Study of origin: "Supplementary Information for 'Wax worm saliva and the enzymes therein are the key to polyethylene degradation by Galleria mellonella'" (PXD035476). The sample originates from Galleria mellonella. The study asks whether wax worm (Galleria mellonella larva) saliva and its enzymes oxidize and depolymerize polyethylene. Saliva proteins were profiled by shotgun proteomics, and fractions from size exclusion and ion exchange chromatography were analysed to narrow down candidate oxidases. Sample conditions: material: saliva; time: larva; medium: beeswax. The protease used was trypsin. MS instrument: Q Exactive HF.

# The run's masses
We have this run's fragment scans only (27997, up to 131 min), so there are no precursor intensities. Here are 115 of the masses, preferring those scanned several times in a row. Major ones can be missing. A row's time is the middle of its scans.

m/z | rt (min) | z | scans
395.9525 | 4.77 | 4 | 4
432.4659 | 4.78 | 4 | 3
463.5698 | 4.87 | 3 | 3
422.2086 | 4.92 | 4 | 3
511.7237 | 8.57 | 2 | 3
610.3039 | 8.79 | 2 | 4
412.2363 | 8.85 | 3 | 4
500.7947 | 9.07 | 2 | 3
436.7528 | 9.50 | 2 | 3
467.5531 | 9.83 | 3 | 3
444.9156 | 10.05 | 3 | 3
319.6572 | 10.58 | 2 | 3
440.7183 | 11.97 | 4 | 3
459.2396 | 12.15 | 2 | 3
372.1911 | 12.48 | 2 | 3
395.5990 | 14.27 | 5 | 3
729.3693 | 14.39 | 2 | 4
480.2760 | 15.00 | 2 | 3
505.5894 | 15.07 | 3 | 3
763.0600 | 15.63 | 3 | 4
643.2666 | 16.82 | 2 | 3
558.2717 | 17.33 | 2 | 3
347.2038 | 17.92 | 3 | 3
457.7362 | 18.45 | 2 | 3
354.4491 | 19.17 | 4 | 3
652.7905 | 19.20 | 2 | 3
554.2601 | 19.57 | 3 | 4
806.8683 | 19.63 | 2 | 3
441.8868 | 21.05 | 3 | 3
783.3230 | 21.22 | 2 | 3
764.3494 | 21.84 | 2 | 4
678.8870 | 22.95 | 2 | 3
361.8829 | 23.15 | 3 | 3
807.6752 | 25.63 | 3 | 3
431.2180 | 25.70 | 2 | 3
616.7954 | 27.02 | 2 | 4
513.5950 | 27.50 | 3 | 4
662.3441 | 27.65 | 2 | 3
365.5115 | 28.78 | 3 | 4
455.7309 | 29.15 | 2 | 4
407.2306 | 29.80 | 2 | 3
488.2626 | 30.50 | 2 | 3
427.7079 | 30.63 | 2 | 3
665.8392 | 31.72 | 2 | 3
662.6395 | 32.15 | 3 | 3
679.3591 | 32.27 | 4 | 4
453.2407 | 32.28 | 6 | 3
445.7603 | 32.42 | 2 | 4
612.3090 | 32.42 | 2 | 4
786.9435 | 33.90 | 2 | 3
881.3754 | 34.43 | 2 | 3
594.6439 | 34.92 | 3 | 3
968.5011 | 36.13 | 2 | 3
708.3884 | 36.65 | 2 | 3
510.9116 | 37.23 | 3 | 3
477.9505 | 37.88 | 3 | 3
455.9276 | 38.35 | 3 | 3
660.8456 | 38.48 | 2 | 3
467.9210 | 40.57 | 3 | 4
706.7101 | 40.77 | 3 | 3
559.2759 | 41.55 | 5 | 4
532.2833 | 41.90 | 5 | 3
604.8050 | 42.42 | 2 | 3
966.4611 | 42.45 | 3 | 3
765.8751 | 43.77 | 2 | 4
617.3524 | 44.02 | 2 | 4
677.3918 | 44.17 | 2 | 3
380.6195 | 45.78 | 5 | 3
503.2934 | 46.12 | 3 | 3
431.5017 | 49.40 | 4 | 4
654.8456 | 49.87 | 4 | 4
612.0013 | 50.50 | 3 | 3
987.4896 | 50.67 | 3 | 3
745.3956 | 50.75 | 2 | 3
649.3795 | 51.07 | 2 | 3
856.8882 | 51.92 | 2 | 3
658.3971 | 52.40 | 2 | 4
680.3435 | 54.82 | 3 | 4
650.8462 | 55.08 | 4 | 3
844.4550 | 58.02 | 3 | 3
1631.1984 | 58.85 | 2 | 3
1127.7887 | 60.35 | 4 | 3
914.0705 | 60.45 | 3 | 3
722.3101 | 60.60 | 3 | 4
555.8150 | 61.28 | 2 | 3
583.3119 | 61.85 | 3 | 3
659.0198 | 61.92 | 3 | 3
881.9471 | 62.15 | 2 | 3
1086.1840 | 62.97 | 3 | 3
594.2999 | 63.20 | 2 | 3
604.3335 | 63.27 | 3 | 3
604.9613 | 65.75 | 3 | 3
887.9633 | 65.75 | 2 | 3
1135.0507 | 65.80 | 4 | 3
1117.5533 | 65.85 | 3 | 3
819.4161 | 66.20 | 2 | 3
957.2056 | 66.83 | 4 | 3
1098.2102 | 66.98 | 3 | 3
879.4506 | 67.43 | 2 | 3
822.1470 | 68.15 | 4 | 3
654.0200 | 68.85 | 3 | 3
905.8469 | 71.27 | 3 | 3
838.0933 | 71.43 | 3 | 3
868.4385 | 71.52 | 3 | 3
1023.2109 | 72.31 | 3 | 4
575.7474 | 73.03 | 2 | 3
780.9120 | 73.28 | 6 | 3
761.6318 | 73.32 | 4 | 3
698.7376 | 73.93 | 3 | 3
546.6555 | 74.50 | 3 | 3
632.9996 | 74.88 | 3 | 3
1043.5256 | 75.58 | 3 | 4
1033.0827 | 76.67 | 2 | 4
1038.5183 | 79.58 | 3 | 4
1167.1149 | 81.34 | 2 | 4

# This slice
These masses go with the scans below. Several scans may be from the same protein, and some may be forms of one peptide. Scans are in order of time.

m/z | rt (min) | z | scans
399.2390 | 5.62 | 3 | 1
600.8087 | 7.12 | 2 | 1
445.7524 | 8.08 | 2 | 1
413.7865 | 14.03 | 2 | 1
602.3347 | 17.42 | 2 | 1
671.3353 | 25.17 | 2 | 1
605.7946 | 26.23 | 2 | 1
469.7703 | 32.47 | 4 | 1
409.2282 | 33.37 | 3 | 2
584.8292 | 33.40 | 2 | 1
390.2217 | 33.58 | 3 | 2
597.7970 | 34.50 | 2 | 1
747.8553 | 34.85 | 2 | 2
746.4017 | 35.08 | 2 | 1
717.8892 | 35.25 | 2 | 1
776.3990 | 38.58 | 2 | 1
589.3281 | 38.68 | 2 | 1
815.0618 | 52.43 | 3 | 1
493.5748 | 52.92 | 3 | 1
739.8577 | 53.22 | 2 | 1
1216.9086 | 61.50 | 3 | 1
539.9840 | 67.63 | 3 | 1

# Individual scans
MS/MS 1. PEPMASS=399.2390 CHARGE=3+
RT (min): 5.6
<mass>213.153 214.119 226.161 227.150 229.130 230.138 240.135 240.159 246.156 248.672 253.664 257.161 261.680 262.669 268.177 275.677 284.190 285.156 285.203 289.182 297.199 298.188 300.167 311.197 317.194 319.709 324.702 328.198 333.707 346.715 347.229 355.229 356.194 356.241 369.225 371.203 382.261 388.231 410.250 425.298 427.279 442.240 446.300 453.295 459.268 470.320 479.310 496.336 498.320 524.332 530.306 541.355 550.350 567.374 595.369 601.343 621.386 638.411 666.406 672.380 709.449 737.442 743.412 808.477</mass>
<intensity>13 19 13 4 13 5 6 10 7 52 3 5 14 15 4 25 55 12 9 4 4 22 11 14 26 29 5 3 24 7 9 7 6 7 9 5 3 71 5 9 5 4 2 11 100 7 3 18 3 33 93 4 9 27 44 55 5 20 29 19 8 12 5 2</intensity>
Fragment annotation: AAA internal = 214.119, b4^2 = 227.150, y2-NH3 = 229.130, y5^2 = 230.138, PAA internal = 240.135, y2 = 246.156, b5-H2O^2 = 253.664, b5^2 = 262.669, b2-NH3 = 268.177, AAAA internal = 285.156, b2 = 285.203, b6-H2O^2 = 289.182, b6^2 = 298.188, y3-NH3 = 300.167, y3 = 317.194, b7-H2O^2 = 324.702, b7^2 = 333.707, b8^2 = 369.225, y4-NH3 = 371.203, b3 = 382.261, y4 = 388.231, a4 = 425.298, y5-NH3 = 442.240, b4 = 453.295, y5 = 459.268, a5 = 496.336, b5 = 524.332, y6 = 530.306, a6 = 567.374, b6 = 595.369, y7 = 601.343, a7 = 638.411, b7 = 666.406, y8 = 672.380, a8 = 709.449, b8 = 737.442, y9 = 743.412, b9 = 808.477
Putative peptide: RKPAAAAAAAAAR
Est. probability: 99%

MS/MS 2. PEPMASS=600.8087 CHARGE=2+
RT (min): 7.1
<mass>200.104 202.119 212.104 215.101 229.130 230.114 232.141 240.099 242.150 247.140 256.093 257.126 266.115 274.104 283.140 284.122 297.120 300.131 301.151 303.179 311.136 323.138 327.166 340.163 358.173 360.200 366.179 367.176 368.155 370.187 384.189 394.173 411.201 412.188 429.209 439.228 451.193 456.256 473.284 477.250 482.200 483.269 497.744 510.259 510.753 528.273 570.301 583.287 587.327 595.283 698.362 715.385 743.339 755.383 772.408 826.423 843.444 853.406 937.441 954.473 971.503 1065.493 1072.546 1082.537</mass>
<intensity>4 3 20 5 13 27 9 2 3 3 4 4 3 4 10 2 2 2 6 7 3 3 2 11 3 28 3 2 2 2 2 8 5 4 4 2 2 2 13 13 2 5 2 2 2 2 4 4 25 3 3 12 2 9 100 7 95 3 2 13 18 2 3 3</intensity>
Fragment annotation: QA internal = 200.104, a3 = 202.119, b3-H2O = 212.104, b3 = 230.114, y2 = 232.141, LGA internal = 242.150, QAG internal = 257.126, ATQ-H2O internal = 283.140, GQN internal = 300.131, ATQ internal = 301.151, y3 = 303.179, b4-H2O = 340.163, b4 = 358.173, y4 = 360.200, b5-H2O = 411.201, b5-NH3 = 412.188, b5 = 429.209, y5-NH3 = 456.256, y5 = 473.284, y6-NH3 = 570.301, y6 = 587.327, y7-NH3 = 698.362, y7 = 715.385, y8-NH3 = 755.383, y8 = 772.408, y9-NH3 = 826.423, y9 = 843.444, y10-NH3 = 954.473, y10 = 971.503, y11 = 1072.546
Putative peptide: GATQAGQNLGAGR
Est. probability: 99%

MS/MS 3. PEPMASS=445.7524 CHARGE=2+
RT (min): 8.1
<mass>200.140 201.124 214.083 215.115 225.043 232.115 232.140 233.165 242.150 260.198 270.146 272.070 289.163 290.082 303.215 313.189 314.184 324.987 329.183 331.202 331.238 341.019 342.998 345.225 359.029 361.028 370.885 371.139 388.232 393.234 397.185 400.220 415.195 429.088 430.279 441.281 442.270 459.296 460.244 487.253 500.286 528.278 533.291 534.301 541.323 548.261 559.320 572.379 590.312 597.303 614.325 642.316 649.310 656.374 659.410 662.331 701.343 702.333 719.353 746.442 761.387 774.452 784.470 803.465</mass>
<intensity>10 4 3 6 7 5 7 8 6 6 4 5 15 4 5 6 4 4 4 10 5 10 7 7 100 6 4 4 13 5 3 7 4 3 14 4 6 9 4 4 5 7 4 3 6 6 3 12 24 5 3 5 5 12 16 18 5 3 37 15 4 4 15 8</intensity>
Fragment annotation: b3-H2O = 214.083, y2 = 260.198, y3 = 331.238, y8-H2O^2 = 393.234, y4-H2O = 441.281, y4-NH3 = 442.270, y4 = 459.296, y5 = 572.379, y6 = 659.410, y7 = 746.442, y8 = 803.465
Putative peptide: SGSSLQAIK
Est. probability: 99%

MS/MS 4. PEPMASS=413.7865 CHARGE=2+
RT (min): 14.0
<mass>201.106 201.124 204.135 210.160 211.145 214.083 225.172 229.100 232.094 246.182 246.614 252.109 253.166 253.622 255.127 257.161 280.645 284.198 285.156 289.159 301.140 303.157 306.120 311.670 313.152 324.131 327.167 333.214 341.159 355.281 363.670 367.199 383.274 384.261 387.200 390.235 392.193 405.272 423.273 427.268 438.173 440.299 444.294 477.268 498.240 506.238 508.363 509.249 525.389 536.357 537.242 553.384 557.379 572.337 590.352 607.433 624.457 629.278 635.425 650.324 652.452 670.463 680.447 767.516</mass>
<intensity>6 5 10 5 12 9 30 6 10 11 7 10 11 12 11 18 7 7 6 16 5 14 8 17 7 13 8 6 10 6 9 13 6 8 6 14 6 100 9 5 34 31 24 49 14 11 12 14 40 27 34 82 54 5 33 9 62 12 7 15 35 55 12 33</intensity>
Fragment annotation: b2-NH3 = 253.166, y2-NH3 = 257.161, LIG internal = 284.198, a3 = 355.281, b3 = 383.274, precursor-NH3^2 = 405.272, b4-NH3 = 423.273, y4-NH3 = 427.268, b4 = 440.299, y4 = 444.294, a5 = 525.389, b5-NH3 = 536.357, b5 = 553.384, y5 = 557.379, a6 = 624.457, b6-NH3 = 635.425, b6 = 652.452, y6 = 670.463
Putative peptide: RLIGLVR
Est. probability: 99%
Probable second peptide in the scan: GEHNVLLSGSVK (3+, m/z 413.90): y2 = 246.182, b3 = 324.131, y3 = 333.214, y4 = 390.235, b4 = 438.173, y5 = 477.268, b5 = 537.242, y6 = 590.352, b6 = 650.324

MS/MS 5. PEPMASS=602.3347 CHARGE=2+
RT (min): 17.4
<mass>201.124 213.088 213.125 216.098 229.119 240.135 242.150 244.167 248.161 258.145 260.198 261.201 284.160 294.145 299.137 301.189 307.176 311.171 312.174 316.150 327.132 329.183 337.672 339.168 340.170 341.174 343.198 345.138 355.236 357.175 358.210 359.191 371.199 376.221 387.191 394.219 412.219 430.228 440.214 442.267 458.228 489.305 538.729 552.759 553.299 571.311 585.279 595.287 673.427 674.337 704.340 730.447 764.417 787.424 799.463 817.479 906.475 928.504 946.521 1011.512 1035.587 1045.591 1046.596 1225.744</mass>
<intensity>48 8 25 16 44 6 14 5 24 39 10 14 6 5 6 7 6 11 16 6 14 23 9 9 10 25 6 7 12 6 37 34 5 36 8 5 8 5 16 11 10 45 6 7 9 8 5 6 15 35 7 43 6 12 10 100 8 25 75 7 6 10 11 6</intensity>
Fragment annotation: VE-CO internal = 201.124, SGA internal = 216.098, VE internal = 229.119, b3-H2O = 240.135, IQ internal = 242.150, y2 = 248.161, b3 = 258.145, VES internal = 316.150, SGAL internal = 329.183, IQT internal = 343.198, LIQ internal = 355.236, y3-H2O = 358.210, y3-NH3 = 359.191, y3 = 376.221, b4 = 387.191, y4 = 489.305, y6 = 673.427, y7 = 730.447, y8-H2O = 799.463, y8 = 817.479, y9-H2O = 928.504, y9 = 946.521, y10 = 1045.591, y10 M+1 = 1046.596
Putative peptide: SAVESGALIQTK
Est. probability: 99%

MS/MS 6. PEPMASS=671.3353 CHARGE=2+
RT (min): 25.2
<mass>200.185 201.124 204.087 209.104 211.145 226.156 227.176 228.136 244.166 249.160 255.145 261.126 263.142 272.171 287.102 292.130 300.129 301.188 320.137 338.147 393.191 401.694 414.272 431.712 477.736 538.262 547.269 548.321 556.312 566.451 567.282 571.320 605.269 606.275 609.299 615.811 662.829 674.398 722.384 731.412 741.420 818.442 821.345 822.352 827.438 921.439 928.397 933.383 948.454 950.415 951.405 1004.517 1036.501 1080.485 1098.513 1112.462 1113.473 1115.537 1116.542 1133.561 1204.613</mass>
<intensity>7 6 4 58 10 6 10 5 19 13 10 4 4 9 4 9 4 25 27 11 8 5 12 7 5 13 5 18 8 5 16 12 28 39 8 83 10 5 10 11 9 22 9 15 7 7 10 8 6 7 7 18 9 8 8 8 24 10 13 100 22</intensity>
Fragment annotation: b2 = 209.104, y2-H2O = 226.156, y2 = 244.166, PY internal = 261.126, y3 = 301.188, b3-H2O = 320.137, b3 = 338.147, y4 = 414.272, y10^2 = 567.282, precursor-NH3^2 = 662.829, y6 = 674.398, y7 = 731.412, y8 = 818.442, b8 = 928.397, y9 = 1004.517, b10-H2O = 1080.485, b10 = 1098.513, y10-NH3 = 1116.542, y10 = 1133.561, y11 = 1204.613
Putative peptide: HAEWSGPYLGPK
Est. probability: 99%

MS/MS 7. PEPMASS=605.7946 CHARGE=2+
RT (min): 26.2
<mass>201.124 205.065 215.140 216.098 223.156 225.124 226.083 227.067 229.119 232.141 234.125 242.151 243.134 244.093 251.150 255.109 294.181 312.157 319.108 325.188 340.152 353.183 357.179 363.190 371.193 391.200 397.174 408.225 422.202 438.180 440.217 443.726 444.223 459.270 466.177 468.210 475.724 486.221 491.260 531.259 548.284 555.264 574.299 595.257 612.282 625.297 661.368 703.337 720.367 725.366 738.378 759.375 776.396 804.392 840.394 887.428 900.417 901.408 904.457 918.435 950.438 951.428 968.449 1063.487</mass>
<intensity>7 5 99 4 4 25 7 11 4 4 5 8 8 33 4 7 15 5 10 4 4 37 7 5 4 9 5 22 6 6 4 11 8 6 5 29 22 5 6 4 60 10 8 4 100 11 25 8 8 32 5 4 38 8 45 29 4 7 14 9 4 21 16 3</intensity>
Fragment annotation: DI-CO internal = 201.124, GM[+15.9949] internal = 205.065, a2 = 215.140, QD-CO internal = 216.098, b2-H2O = 225.124, DI internal = 229.119, IQ internal = 242.151, b2 = 243.134, QD internal = 244.093, y2 = 294.181, GM[+15.9949]N internal = 319.108, b3-H2O = 353.183, IQD internal = 357.179, y6^2 = 363.190, b3 = 371.193, y3-NH3 = 391.200, y3 = 408.225, GM[+15.9949]NF internal = 466.177, b4-H2O = 468.210, y8-H2O^2 = 475.724, b4 = 486.221, y4-CH4SO = 491.260, y5-CH4SO = 548.284, y4 = 555.264, y5-NH3 = 595.257, y5 = 612.282, y6-CH4SO = 661.368, y6 = 725.366, y7-CH4SO = 776.396, y7 = 840.394, y8-CH4SO = 904.457, y8-H2O = 950.438, y8-NH3 = 951.428, y8 = 968.449
Putative peptide: EIQDIGM[+15.9949]NFK
Est. probability: 99%

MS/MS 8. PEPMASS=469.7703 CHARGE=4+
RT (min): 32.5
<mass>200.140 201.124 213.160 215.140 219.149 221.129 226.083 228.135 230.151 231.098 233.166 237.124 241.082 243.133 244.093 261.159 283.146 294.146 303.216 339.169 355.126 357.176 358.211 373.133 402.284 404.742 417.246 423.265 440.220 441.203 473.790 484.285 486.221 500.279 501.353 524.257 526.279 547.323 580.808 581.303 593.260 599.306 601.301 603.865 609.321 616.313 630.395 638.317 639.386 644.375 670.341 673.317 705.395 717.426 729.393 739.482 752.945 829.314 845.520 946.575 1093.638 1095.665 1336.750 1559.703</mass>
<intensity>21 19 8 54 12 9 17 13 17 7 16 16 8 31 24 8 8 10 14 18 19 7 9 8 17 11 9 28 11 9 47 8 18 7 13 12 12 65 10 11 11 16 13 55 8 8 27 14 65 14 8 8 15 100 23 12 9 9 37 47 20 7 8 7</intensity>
Fragment annotation: NI-CO internal = 200.140, a2 = 215.140, EN-H2O internal = 226.083, NI internal = 228.135, TK internal = 230.151, LF-CO internal = 233.166, b2 = 243.133, EN internal = 244.093, LF internal = 261.159, y2 = 303.216, ENI-H2O internal = 339.169, ENI internal = 357.176, y3 = 402.284, y7^2 = 423.265, y8^2 = 473.790, b4 = 486.221, y4 = 501.353, y9^2 = 547.323, b5 = 599.306, y10^2 = 603.865, y5 = 630.395, y11^2 = 639.386, b6 = 670.341, y6 = 717.426, y13^2 = 752.945, y7 = 845.520, y8 = 946.575, y9 = 1093.638
Putative peptide: LEENIALFTKSEVVKR
Est. probability: 99%

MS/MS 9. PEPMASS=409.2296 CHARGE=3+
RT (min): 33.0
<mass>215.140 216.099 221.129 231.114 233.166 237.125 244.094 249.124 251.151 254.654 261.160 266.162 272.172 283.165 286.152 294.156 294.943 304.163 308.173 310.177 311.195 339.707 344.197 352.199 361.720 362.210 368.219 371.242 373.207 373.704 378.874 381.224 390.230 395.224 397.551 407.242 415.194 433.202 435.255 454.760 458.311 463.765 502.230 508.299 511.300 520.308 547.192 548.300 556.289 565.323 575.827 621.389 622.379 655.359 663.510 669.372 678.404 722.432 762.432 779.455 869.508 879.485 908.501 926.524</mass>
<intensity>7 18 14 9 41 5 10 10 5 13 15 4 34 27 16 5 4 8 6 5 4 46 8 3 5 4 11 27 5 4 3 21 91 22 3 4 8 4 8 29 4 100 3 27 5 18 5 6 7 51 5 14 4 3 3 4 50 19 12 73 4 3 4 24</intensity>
Fragment annotation: TL internal = 215.140, FT-CO internal = 221.129, FT-H2O internal = 231.114, IF-CO internal = 233.166, FT internal = 249.124, IF internal = 261.160, H[+57.0215]V-CO internal = 266.162, y2 = 272.172, y4^2 = 283.165, H[+57.0215]V internal = 294.156, LH[+57.0215] internal = 308.173, y5^2 = 339.707, IFT-H2O internal = 344.197, IFT internal = 362.210, y3 = 371.242, y6-H2O^2 = 381.224, y6^2 = 390.230, LH[+57.0215]V internal = 407.242, y7-H2O^2 = 454.760, y7^2 = 463.765, y8-H2O^2 = 511.300, y8^2 = 520.308, y4-NH3 = 548.300, FTLH[+57.0215] internal = 556.289, y4 = 565.323, y9-H2O^2 = 575.827, y5 = 678.404, y6-NH3 = 762.432, y6 = 779.455, y7 = 926.524
Putative peptide: GEIFTLH[+57.0215]VPR
Est. probability: 75%
Could also be: none of these (25%)

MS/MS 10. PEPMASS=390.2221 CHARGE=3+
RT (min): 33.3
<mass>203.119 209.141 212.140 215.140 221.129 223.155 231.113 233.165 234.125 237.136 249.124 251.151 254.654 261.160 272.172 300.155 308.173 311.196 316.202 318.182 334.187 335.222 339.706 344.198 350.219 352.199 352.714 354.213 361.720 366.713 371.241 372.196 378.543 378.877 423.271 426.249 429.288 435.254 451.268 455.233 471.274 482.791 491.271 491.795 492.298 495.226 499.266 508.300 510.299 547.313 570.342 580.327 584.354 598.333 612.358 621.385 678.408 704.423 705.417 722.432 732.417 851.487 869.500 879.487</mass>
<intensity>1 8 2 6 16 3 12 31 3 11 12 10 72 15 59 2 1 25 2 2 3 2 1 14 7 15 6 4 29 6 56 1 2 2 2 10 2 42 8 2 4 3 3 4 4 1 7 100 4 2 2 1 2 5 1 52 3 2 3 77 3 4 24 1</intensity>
Fragment annotation: HV-CO internal = 209.141, TL internal = 215.140, FT-CO internal = 221.129, LH-CO internal = 223.155, FT-H2O internal = 231.113, IF-CO internal = 233.165, HV internal = 237.136, FT internal = 249.124, LH internal = 251.151, y4^2 = 254.654, IF internal = 261.160, y2 = 272.172, b3 = 300.155, y5^2 = 311.196, HVP internal = 334.187, LHV internal = 350.219, TLH internal = 352.199, y6-H2O^2 = 352.714, y3-NH3 = 354.213, y6^2 = 361.720, y3 = 371.241, y7-H2O^2 = 426.249, y7^2 = 435.254, TLHV internal = 451.268, y8-H2O^2 = 482.791, y4-NH3 = 491.271, y8^2 = 491.795, y8^2 M+1 = 492.298, FTLH internal = 499.266, y4 = 508.300, y9-H2O^2 = 547.313, y5 = 621.385, y6-H2O = 704.423, y6 = 722.432, y7-H2O = 851.487, y7 = 869.500
Putative peptide: GEIFTLHVPR
Est. probability: 99%

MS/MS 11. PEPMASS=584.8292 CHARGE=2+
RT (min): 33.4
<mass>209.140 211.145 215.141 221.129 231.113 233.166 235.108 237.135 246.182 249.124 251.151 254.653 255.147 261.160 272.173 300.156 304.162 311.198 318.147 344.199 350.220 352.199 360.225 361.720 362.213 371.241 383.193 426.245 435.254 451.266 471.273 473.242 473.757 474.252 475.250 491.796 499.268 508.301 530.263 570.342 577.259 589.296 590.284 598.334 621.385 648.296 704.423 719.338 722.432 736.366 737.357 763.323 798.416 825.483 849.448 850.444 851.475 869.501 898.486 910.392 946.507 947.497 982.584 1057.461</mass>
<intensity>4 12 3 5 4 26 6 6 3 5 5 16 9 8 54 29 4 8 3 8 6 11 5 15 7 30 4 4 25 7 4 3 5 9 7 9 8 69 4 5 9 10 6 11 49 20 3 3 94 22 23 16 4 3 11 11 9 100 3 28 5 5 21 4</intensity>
The same neutral mass as scan 10, in a different charge state and at about the same time. Recurring here: that scan's y4, y5, y5^2, y6, y6^2, y7, y7^2 and y8^2.
Fragment annotation: HV-CO internal = 209.140, TL internal = 215.141, FT-CO internal = 221.129, FT-H2O internal = 231.113, HV internal = 237.135, FT internal = 249.124, LH internal = 251.151, y2-NH3 = 255.147, y2 = 272.173, b3 = 300.156, y5^2 = 311.198, LHV internal = 350.220, TLH internal = 352.199, y6^2 = 361.720, y3 = 371.241, y7-H2O^2 = 426.245, y7^2 = 435.254, TLHV internal = 451.266, y8^2 = 491.796, FTLH internal = 499.268, y4 = 508.301, b5-H2O = 530.263, y5 = 621.385, y6-H2O = 704.423, y6 = 722.432, b7 = 798.416, y7 = 869.501, y8 = 982.584
Putative peptide: GEIFTLHVPR
Est. probability: 99%
Probable second peptide in the scan: LFFDAGSEER (2+, m/z 585.78): b2 = 261.160, y2 = 304.162, y5 = 577.259, y6 = 648.296, y7 = 763.323, y8 = 910.392, y9 = 1057.461

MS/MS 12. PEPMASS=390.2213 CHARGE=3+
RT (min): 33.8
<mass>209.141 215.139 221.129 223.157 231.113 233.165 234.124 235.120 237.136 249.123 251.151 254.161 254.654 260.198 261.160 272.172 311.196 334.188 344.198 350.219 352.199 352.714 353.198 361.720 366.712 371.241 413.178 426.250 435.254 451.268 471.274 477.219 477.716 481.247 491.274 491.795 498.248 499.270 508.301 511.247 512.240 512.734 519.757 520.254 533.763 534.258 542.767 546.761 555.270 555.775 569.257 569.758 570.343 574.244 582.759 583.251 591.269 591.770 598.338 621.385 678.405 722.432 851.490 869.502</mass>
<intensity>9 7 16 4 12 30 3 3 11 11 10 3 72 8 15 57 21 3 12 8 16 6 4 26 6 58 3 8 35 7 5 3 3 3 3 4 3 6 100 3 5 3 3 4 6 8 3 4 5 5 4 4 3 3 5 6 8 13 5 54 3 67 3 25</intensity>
The same neutral mass as scan 11, at another charge and at about the same time. Recurring here: that scan's y4, y5, y5^2, y6, y6^2, y7, y7^2 and y8^2.
Fragment annotation: HV-CO internal = 209.141, TL internal = 215.139, FT-CO internal = 221.129, LH-CO internal = 223.157, FT-H2O internal = 231.113, IF-CO internal = 233.165, HV internal = 237.136, FT internal = 249.123, LH internal = 251.151, y2-H2O = 254.161, y4^2 = 254.654, IF internal = 261.160, y2 = 272.172, y5^2 = 311.196, HVP internal = 334.188, LHV internal = 350.219, TLH internal = 352.199, y6-H2O^2 = 352.714, y6^2 = 361.720, y3 = 371.241, y7-H2O^2 = 426.250, y7^2 = 435.254, TLHV internal = 451.268, y4-NH3 = 491.274, y8^2 = 491.795, FTLH internal = 499.270, y4 = 508.301, y5 = 621.385, y6 = 722.432, y7-H2O = 851.490, y7 = 869.502
Putative peptide: GEIFTLHVPR
Est. probability: 99%

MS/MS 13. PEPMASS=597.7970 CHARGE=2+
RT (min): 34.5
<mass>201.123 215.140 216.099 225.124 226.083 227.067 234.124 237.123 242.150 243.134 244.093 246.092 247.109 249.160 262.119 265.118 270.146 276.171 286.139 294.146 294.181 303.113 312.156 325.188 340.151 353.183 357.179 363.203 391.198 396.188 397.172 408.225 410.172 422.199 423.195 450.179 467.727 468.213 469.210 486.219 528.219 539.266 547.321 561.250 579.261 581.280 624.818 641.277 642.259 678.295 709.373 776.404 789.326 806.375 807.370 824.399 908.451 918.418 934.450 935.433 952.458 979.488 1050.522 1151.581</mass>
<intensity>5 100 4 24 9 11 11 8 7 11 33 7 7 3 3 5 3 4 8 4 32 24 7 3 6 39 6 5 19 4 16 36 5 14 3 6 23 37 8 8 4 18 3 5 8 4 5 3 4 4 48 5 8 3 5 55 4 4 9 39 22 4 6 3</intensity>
Relative to scan 7, this peptide measures about 16.00 Da lighter. The peaks in common include scan 7's b2, b4, y2 and y3. Moved by the same mass: scan 7's y4 to 539.266, y6 to 709.373, y7 to 824.399, y8 to 952.458.
Fragment annotation: a2 = 215.140, QD-CO internal = 216.099, b2-H2O = 225.124, NF-CO internal = 234.124, IQ internal = 242.150, b2 = 243.134, QD internal = 244.093, MN internal = 246.092, NF internal = 262.119, y2-H2O = 276.171, DIG internal = 286.139, y2 = 294.181, GMN internal = 303.113, b3-H2O = 353.183, IQD internal = 357.179, y3-NH3 = 391.198, y3 = 408.225, GMNF internal = 450.179, y8-H2O^2 = 467.727, b4-H2O = 468.213, b4 = 486.219, y4 = 539.266, y5-NH3 = 579.261, y6 = 709.373, y7-NH3 = 807.370, y7 = 824.399, y8-H2O = 934.450, y8-NH3 = 935.433, y8 = 952.458
Putative peptide: EIQDIGMNFK
Est. probability: 99%

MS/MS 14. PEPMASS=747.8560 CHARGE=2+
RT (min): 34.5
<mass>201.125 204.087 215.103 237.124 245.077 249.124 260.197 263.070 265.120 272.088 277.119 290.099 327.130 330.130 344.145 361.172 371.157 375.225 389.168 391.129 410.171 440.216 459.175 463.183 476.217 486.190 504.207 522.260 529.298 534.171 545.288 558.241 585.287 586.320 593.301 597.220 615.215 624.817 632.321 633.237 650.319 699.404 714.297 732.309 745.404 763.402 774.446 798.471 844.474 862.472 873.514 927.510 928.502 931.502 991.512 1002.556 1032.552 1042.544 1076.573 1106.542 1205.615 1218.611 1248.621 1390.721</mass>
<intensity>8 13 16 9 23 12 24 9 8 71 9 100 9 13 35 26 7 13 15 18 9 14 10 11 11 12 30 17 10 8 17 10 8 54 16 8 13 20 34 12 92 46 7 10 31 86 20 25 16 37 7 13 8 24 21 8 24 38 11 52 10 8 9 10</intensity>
Fragment annotation: DV internal = 215.103, DE internal = 245.077, y2 = 260.197, M[+15.9949]D internal = 263.070, b3-H2O = 272.088, b3 = 290.099, DVD internal = 330.130, VDE internal = 344.145, a4 = 361.172, b4-H2O = 371.157, y3 = 375.225, b4 = 389.168, GAM[+15.9949]D internal = 391.129, DVDE internal = 459.175, y4 = 522.260, y5-CH4SO = 529.298, y6-CH4SO = 586.320, y5 = 593.301, b6 = 633.237, y6 = 650.319, y7-CH4SO = 699.404, b7-H2O = 714.297, b7 = 732.309, y7 = 763.402, y8-CH4SO = 798.471, y8 = 862.472, y9-CH4SO = 927.510, y9 = 991.512, y10-CH4SO = 1042.544, y10 = 1106.542, y11 = 1205.615
Putative peptide: SSDVDEVLGAM[+15.9949]DIK
Est. probability: 99%

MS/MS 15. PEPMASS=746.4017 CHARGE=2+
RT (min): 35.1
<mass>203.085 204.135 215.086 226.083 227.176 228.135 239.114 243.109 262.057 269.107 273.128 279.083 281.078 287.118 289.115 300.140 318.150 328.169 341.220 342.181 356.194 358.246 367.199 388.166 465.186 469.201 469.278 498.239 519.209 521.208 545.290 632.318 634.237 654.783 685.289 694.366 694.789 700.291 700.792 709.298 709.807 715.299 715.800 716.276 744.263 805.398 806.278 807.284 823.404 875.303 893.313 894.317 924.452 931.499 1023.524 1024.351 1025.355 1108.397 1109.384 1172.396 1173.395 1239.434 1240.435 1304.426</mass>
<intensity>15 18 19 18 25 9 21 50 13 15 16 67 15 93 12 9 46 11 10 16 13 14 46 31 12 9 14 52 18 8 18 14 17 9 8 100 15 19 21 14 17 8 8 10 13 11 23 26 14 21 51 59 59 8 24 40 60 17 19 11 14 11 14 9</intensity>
Fragment annotation: no ion series assigned
Putative peptide: unassigned

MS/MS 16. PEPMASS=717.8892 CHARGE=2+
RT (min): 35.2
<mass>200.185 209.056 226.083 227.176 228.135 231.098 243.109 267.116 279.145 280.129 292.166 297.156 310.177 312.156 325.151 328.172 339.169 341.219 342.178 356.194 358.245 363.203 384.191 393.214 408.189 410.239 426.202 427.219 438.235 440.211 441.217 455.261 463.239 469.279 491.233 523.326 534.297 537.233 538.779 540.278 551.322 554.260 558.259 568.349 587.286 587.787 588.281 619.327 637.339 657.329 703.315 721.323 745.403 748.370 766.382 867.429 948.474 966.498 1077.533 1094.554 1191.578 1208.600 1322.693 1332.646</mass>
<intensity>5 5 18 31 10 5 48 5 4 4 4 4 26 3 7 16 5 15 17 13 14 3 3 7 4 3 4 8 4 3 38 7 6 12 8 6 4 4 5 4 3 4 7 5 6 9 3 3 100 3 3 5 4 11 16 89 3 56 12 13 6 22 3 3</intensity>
Fragment annotation: b2 = 227.176, LN internal = 228.135, TE internal = 231.098, NQ internal = 243.109, y2-H2O = 292.166, y2 = 310.177, PVM internal = 328.172, b3 = 341.219, NQV internal = 342.178, LNQ internal = 356.194, VTEP internal = 427.219, y3 = 441.217, LNQV internal = 455.261, b4 = 469.279, PVMY internal = 491.233, y9-H2O^2 = 538.779, b5-NH3 = 551.322, b5 = 568.349, y5 = 637.339, y6-H2O = 748.370, y6 = 766.382, y7 = 867.429, y8 = 966.498, y9-NH3 = 1077.533, y9 = 1094.554, y10-NH3 = 1191.578, y10 = 1208.600
Putative peptide: LLNQVTEPVMYK
Est. probability: 99%

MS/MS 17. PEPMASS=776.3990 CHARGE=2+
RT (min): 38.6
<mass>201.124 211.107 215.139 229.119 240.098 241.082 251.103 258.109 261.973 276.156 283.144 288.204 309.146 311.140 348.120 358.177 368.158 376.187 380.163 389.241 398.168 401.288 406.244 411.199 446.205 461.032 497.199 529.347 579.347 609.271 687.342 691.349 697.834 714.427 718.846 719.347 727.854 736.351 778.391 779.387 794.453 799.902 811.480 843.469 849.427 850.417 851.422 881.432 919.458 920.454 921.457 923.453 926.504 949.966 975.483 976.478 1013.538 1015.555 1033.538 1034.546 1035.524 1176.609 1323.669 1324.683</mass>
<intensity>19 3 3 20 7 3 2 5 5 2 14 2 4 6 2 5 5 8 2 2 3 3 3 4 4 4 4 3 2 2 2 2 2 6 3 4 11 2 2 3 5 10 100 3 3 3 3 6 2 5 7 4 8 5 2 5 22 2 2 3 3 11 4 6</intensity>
Fragment annotation: a2 = 201.124, b2-H2O = 211.107, b2 = 229.119, YS internal = 251.103, FY-CO internal = 283.144, y2 = 288.204, FY internal = 311.140, b3-H2O = 358.177, b3 = 376.187, DPGQ internal = 398.168, y3 = 401.288, y7^2 = 406.244, PGQQ internal = 411.199, y4 = 529.347, y6 = 714.427, y7-NH3 = 794.453, y7 = 811.480, y8 = 926.504, y9 = 1013.538, y10 = 1176.609, y11 = 1323.669, y11 M+1 = 1324.683
Putative peptide: EVFYSDPGQQIIR
Est. probability: 99%

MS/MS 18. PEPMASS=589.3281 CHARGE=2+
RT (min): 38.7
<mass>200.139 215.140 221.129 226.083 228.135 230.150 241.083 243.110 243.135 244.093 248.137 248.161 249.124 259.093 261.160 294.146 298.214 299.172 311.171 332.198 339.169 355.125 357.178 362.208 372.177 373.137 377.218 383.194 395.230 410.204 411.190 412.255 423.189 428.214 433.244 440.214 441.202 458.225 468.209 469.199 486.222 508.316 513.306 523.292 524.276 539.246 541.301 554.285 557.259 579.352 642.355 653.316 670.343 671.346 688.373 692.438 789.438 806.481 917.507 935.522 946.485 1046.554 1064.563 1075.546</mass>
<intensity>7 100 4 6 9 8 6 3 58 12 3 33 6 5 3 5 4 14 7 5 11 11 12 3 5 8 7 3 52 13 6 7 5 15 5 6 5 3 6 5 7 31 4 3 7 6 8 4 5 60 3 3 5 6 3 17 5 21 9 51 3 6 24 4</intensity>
Relative to scan 8, this peptide measures about 698.41 Da lighter. Recurring here: that scan's b2, b4 and b6. Moved by the same mass: scan 8's y8 to 248.161 (y2 here), y9 to 395.230 (y3 here).
Fragment annotation: NI-CO internal = 200.139, a2 = 215.140, FT-CO internal = 221.129, EN-H2O internal = 226.083, NI internal = 228.135, y2-H2O = 230.150, EE-H2O internal = 241.083, b2 = 243.135, EN internal = 244.093, y2 = 248.161, FT internal = 249.124, EE internal = 259.093, LF internal = 261.160, IAL internal = 298.214, NIA internal = 299.172, ALF internal = 332.198, ENI-H2O internal = 339.169, EEN-H2O internal = 355.125, ENI internal = 357.178, LFT internal = 362.208, b3 = 372.177, EEN internal = 373.137, y3-H2O = 377.218, y3 = 395.230, NIAL internal = 412.255, ENIA internal = 428.214, ALFT internal = 433.244, a4 = 458.225, b4-H2O = 468.209, b4-NH3 = 469.199, b4 = 486.222, y4 = 508.316, y9-NH3^2 = 524.276, y5 = 579.352, b6-NH3 = 653.316, b6 = 670.343, y6 = 692.438, y7 = 806.481, y8-H2O = 917.507, y8 = 935.522, y9-H2O = 1046.554, y9 = 1064.563
Putative peptide: LEENIALFTK
Est. probability: 99%

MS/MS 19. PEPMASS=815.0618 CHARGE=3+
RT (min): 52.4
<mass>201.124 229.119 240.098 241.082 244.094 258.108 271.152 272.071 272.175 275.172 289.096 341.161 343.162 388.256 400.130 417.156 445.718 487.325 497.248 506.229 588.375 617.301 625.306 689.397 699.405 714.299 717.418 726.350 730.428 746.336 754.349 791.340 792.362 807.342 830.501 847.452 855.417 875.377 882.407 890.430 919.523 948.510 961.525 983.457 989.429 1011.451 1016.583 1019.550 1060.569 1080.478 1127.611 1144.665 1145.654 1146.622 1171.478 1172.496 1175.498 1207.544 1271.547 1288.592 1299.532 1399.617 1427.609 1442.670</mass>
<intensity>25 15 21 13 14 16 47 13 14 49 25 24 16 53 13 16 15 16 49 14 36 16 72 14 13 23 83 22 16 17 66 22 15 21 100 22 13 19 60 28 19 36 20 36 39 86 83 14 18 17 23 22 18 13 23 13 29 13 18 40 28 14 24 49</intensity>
Fragment annotation: y2-NH3 = 201.124, EQ-H2O internal = 240.098, EQ internal = 258.108, b2 = 271.152, y3 = 275.172, C[+57.0215]Q internal = 289.096, y4 = 388.256, C[+57.0215]QQ internal = 417.156, y5 = 487.325, b4 = 497.248, b8^2 = 506.229, y6 = 588.375, b5 = 625.306, y7-H2O = 699.405, b11^2 = 714.299, y7 = 717.418, a6 = 726.350, b6 = 754.349, b12^2 = 807.342, y8 = 830.501, b7 = 882.407, a8 = 983.457, b8 = 1011.451, y9 = 1016.583, y10-NH3 = 1127.611, b9 = 1171.478, a10 = 1271.547, b10 = 1299.532, b11 = 1427.609
Putative peptide: RNPEQEQEC[+57.0215]QQWIETVLGAK
Est. probability: 99%

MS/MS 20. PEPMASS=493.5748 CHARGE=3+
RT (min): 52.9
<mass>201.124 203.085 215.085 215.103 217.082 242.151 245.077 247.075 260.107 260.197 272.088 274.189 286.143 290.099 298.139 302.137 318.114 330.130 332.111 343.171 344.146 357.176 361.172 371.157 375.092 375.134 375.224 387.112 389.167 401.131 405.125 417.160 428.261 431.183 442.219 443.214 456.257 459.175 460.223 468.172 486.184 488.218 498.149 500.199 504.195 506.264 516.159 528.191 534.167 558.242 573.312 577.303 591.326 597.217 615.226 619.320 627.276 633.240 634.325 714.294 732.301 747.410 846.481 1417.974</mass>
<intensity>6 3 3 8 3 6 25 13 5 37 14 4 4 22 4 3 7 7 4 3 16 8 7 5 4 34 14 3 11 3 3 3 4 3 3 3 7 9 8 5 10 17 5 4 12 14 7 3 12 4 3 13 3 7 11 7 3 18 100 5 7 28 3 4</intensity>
Against scan 14, this peptide measures about 15.99 Da lighter. Recurring here: scan 14's b3, b4, b6, b7, y2 and y3. Shifted by that mass: scan 14's y4 to 506.264, y5 to 577.303, y6 to 634.325, y7 to 747.410, y8 to 846.481.
Fragment annotation: AM internal = 203.085, DV internal = 215.103, DE-CO internal = 217.082, LGA internal = 242.151, DE internal = 245.077, MD internal = 247.075, GAM internal = 260.107, y2 = 260.197, b3-H2O = 272.088, b3 = 290.099, SDV internal = 302.137, AMD internal = 318.114, DVD internal = 330.130, VDE internal = 344.146, a4 = 361.172, b4-H2O = 371.157, GAMD internal = 375.134, y3 = 375.224, b4 = 389.167, SDVD internal = 417.160, VDEV internal = 443.214, DVDE internal = 459.175, b5-H2O = 486.184, b5 = 504.195, y4 = 506.264, y5 = 577.303, b6-H2O = 615.226, b6 = 633.240, y6 = 634.325, b7-H2O = 714.294, b7 = 732.301, y7 = 747.410, y8 = 846.481
Putative peptide: SSDVDEVLGAMDIK
Est. probability: 99%

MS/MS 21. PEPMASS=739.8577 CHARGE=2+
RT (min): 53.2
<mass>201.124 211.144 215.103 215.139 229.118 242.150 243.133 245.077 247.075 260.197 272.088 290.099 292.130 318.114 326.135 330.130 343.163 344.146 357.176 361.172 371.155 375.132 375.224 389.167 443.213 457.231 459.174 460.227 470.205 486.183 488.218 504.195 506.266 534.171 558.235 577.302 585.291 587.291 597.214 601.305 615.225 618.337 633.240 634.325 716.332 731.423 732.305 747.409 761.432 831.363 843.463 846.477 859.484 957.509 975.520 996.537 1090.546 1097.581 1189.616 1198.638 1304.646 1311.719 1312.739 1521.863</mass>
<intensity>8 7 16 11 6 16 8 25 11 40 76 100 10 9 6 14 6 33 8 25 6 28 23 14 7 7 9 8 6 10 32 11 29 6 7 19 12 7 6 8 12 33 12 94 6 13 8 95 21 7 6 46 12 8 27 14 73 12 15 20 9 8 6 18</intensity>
The same neutral mass as scan 20, at another charge and at about the same time. Shared peaks include scan 20's b7, y2, y3, y4, y5, y6, y7 and y8.
Fragment annotation: EV-CO internal = 201.124, DV internal = 215.103, EV internal = 229.118, LGA internal = 242.150, DE internal = 245.077, MD internal = 247.075, y2 = 260.197, b3-H2O = 272.088, b3 = 290.099, AMD internal = 318.114, VDE-H2O internal = 326.135, DVD internal = 330.130, VDE internal = 344.146, a4 = 361.172, b4-H2O = 371.155, GAMD internal = 375.132, y3 = 375.224, b4 = 389.167, VDEV internal = 443.213, DEVL internal = 457.231, DVDE internal = 459.174, b5-H2O = 486.183, b5 = 504.195, y4 = 506.266, y5 = 577.302, b6-H2O = 615.225, b6 = 633.240, y6 = 634.325, b7 = 732.305, y7 = 747.409, y8 = 846.477, y9-H2O = 957.509, y9 = 975.520, y10 = 1090.546, y11 = 1189.616, y12 = 1304.646
Putative peptide: SSDVDEVLGAMDIK
Est. probability: 99%

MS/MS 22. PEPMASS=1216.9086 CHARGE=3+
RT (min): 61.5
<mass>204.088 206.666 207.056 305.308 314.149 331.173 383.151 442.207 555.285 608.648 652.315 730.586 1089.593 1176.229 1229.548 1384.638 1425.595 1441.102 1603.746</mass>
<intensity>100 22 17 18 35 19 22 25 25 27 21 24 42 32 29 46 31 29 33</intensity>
Fragment annotation: no ion series assigned
Putative peptide: unidentified

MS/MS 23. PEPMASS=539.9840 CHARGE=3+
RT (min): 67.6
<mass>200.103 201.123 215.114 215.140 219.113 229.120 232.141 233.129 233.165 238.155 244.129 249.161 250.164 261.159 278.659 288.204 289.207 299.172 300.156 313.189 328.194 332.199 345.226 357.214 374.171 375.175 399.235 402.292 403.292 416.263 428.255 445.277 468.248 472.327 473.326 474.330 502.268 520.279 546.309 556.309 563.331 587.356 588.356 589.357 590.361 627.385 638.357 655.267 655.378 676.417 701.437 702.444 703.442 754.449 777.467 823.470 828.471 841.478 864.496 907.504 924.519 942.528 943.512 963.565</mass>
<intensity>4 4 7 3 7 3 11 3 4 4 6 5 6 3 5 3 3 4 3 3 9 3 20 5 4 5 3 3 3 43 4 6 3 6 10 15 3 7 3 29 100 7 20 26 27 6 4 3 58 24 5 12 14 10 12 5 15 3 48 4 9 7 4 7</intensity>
Fragment annotation: AQ internal = 200.103, DI-CO internal = 201.123, y2-NH3 = 215.114, TL internal = 215.140, FA internal = 219.113, DI internal = 229.120, y2 = 232.141, LF-CO internal = 233.165, b2 = 244.129, LF internal = 261.159, b5^2 = 278.659, AQV internal = 299.172, DIA internal = 300.156, IAQ internal = 313.189, b6^2 = 328.194, LFA internal = 332.199, y3 = 345.226, b3 = 357.214, y4-NH3 = 399.235, y4 = 416.263, b4 = 428.255, y5-NH3 = 546.309, b5 = 556.309, y5 = 563.331, a6 = 627.385, b6-NH3 = 638.357, b6 = 655.378, y6 = 676.417, b7 = 754.449, y7 = 777.467, b8-H2O = 823.470, b8 = 841.478, y8 = 864.496, b9-H2O = 924.519, b9 = 942.528, y9 = 963.565
Putative peptide: KDIAQVVSTLFALGR
Est. probability: 99%

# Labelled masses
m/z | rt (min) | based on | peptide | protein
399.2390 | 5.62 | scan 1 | RKPAAAAAAAAAR | Late histone H1-like (A0ABM3N119)
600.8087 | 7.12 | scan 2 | GATQAGQNLGAGR | Transgelin (A0A6J1X611)
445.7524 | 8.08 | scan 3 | SGSSLQAIK | Late histone H1-like (A0ABM3N119)
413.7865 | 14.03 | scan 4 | RLIGLVR | Basic juvenile hormone-suppressible protein 2-like (A0A6J1WMG8)
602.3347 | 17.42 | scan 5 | SAVESGALIQTK | Late histone H1-like (A0ABM3N119)
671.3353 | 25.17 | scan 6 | HAEWSGPYLGPK | Transgelin (A0A6J1X611)
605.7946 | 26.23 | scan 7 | EIQDIGM[+15.9949]NFK | Basic juvenile hormone-suppressible protein 2-like (A0A6J1WMG8)
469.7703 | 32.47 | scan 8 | LEENIALFTKSEVVKR | Basic juvenile hormone-suppressible protein 2-like (A0A6J1WMG8)
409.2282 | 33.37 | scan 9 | GEIFTLH[+57.0215]VPR (uncertain) | Basic juvenile hormone-suppressible protein 2-like (A0A6J1WMG8), if the peptide is right
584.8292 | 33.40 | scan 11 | GEIFTLHVPR | Basic juvenile hormone-suppressible protein 2-like (A0A6J1WMG8)
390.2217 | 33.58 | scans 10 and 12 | GEIFTLHVPR | Basic juvenile hormone-suppressible protein 2-like (A0A6J1WMG8)
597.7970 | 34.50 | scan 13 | EIQDIGMNFK | Basic juvenile hormone-suppressible protein 2-like (A0A6J1WMG8)
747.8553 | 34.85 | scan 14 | SSDVDEVLGAM[+15.9949]DIK | Basic juvenile hormone-suppressible protein 2-like (A0A6J1WMG8)
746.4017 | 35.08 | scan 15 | unknown | -
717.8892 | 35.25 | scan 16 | LLNQVTEPVMYK | Basic juvenile hormone-suppressible protein 2-like (A0A6J1WMG8)
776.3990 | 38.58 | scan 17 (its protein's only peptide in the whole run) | EVFYSDPGQQIIR | Uncharacterized protein LOC113517293 (A0A6J1WY22) (rests on one peptide)
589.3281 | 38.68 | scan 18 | LEENIALFTK | Basic juvenile hormone-suppressible protein 2-like (A0A6J1WMG8)
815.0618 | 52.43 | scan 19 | RNPEQEQEC[+57.0215]QQWIETVLGAK | Transgelin (A0A6J1X611)
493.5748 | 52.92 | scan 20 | SSDVDEVLGAMDIK | Basic juvenile hormone-suppressible protein 2-like (A0A6J1WMG8)
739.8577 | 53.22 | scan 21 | SSDVDEVLGAMDIK | Basic juvenile hormone-suppressible protein 2-like (A0A6J1WMG8)
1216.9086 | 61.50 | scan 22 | unknown | -
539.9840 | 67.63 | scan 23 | KDIAQVVSTLFALGR | Transgelin (A0A6J1X611)

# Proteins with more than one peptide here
- Scans 1, 3 and 5: 3 peptides of Late histone H1-like (LOC128202133, A0ABM3N119). These scans cover residues 57-65, 89-100 and 196-208 of its 266 residues.
- Scans 2, 6, 19 and 23: 4 peptides of Transgelin (LOC113523291, A0A6J1X611). These scans cover residues 15-34, 106-120, 125-136 and 166-178 of its 184 residues.
- Scans 4, 7, 8, 10, 11, 12, 13, 14, 16, 18, 20 and 21: 7 peptides of Basic juvenile hormone-suppressible protein 2-like (LOC113516016, A0A6J1WMG8). These scans cover residues 17-30, 39-82 and 89-98 of its 754 residues. Scan 9 may belong here too.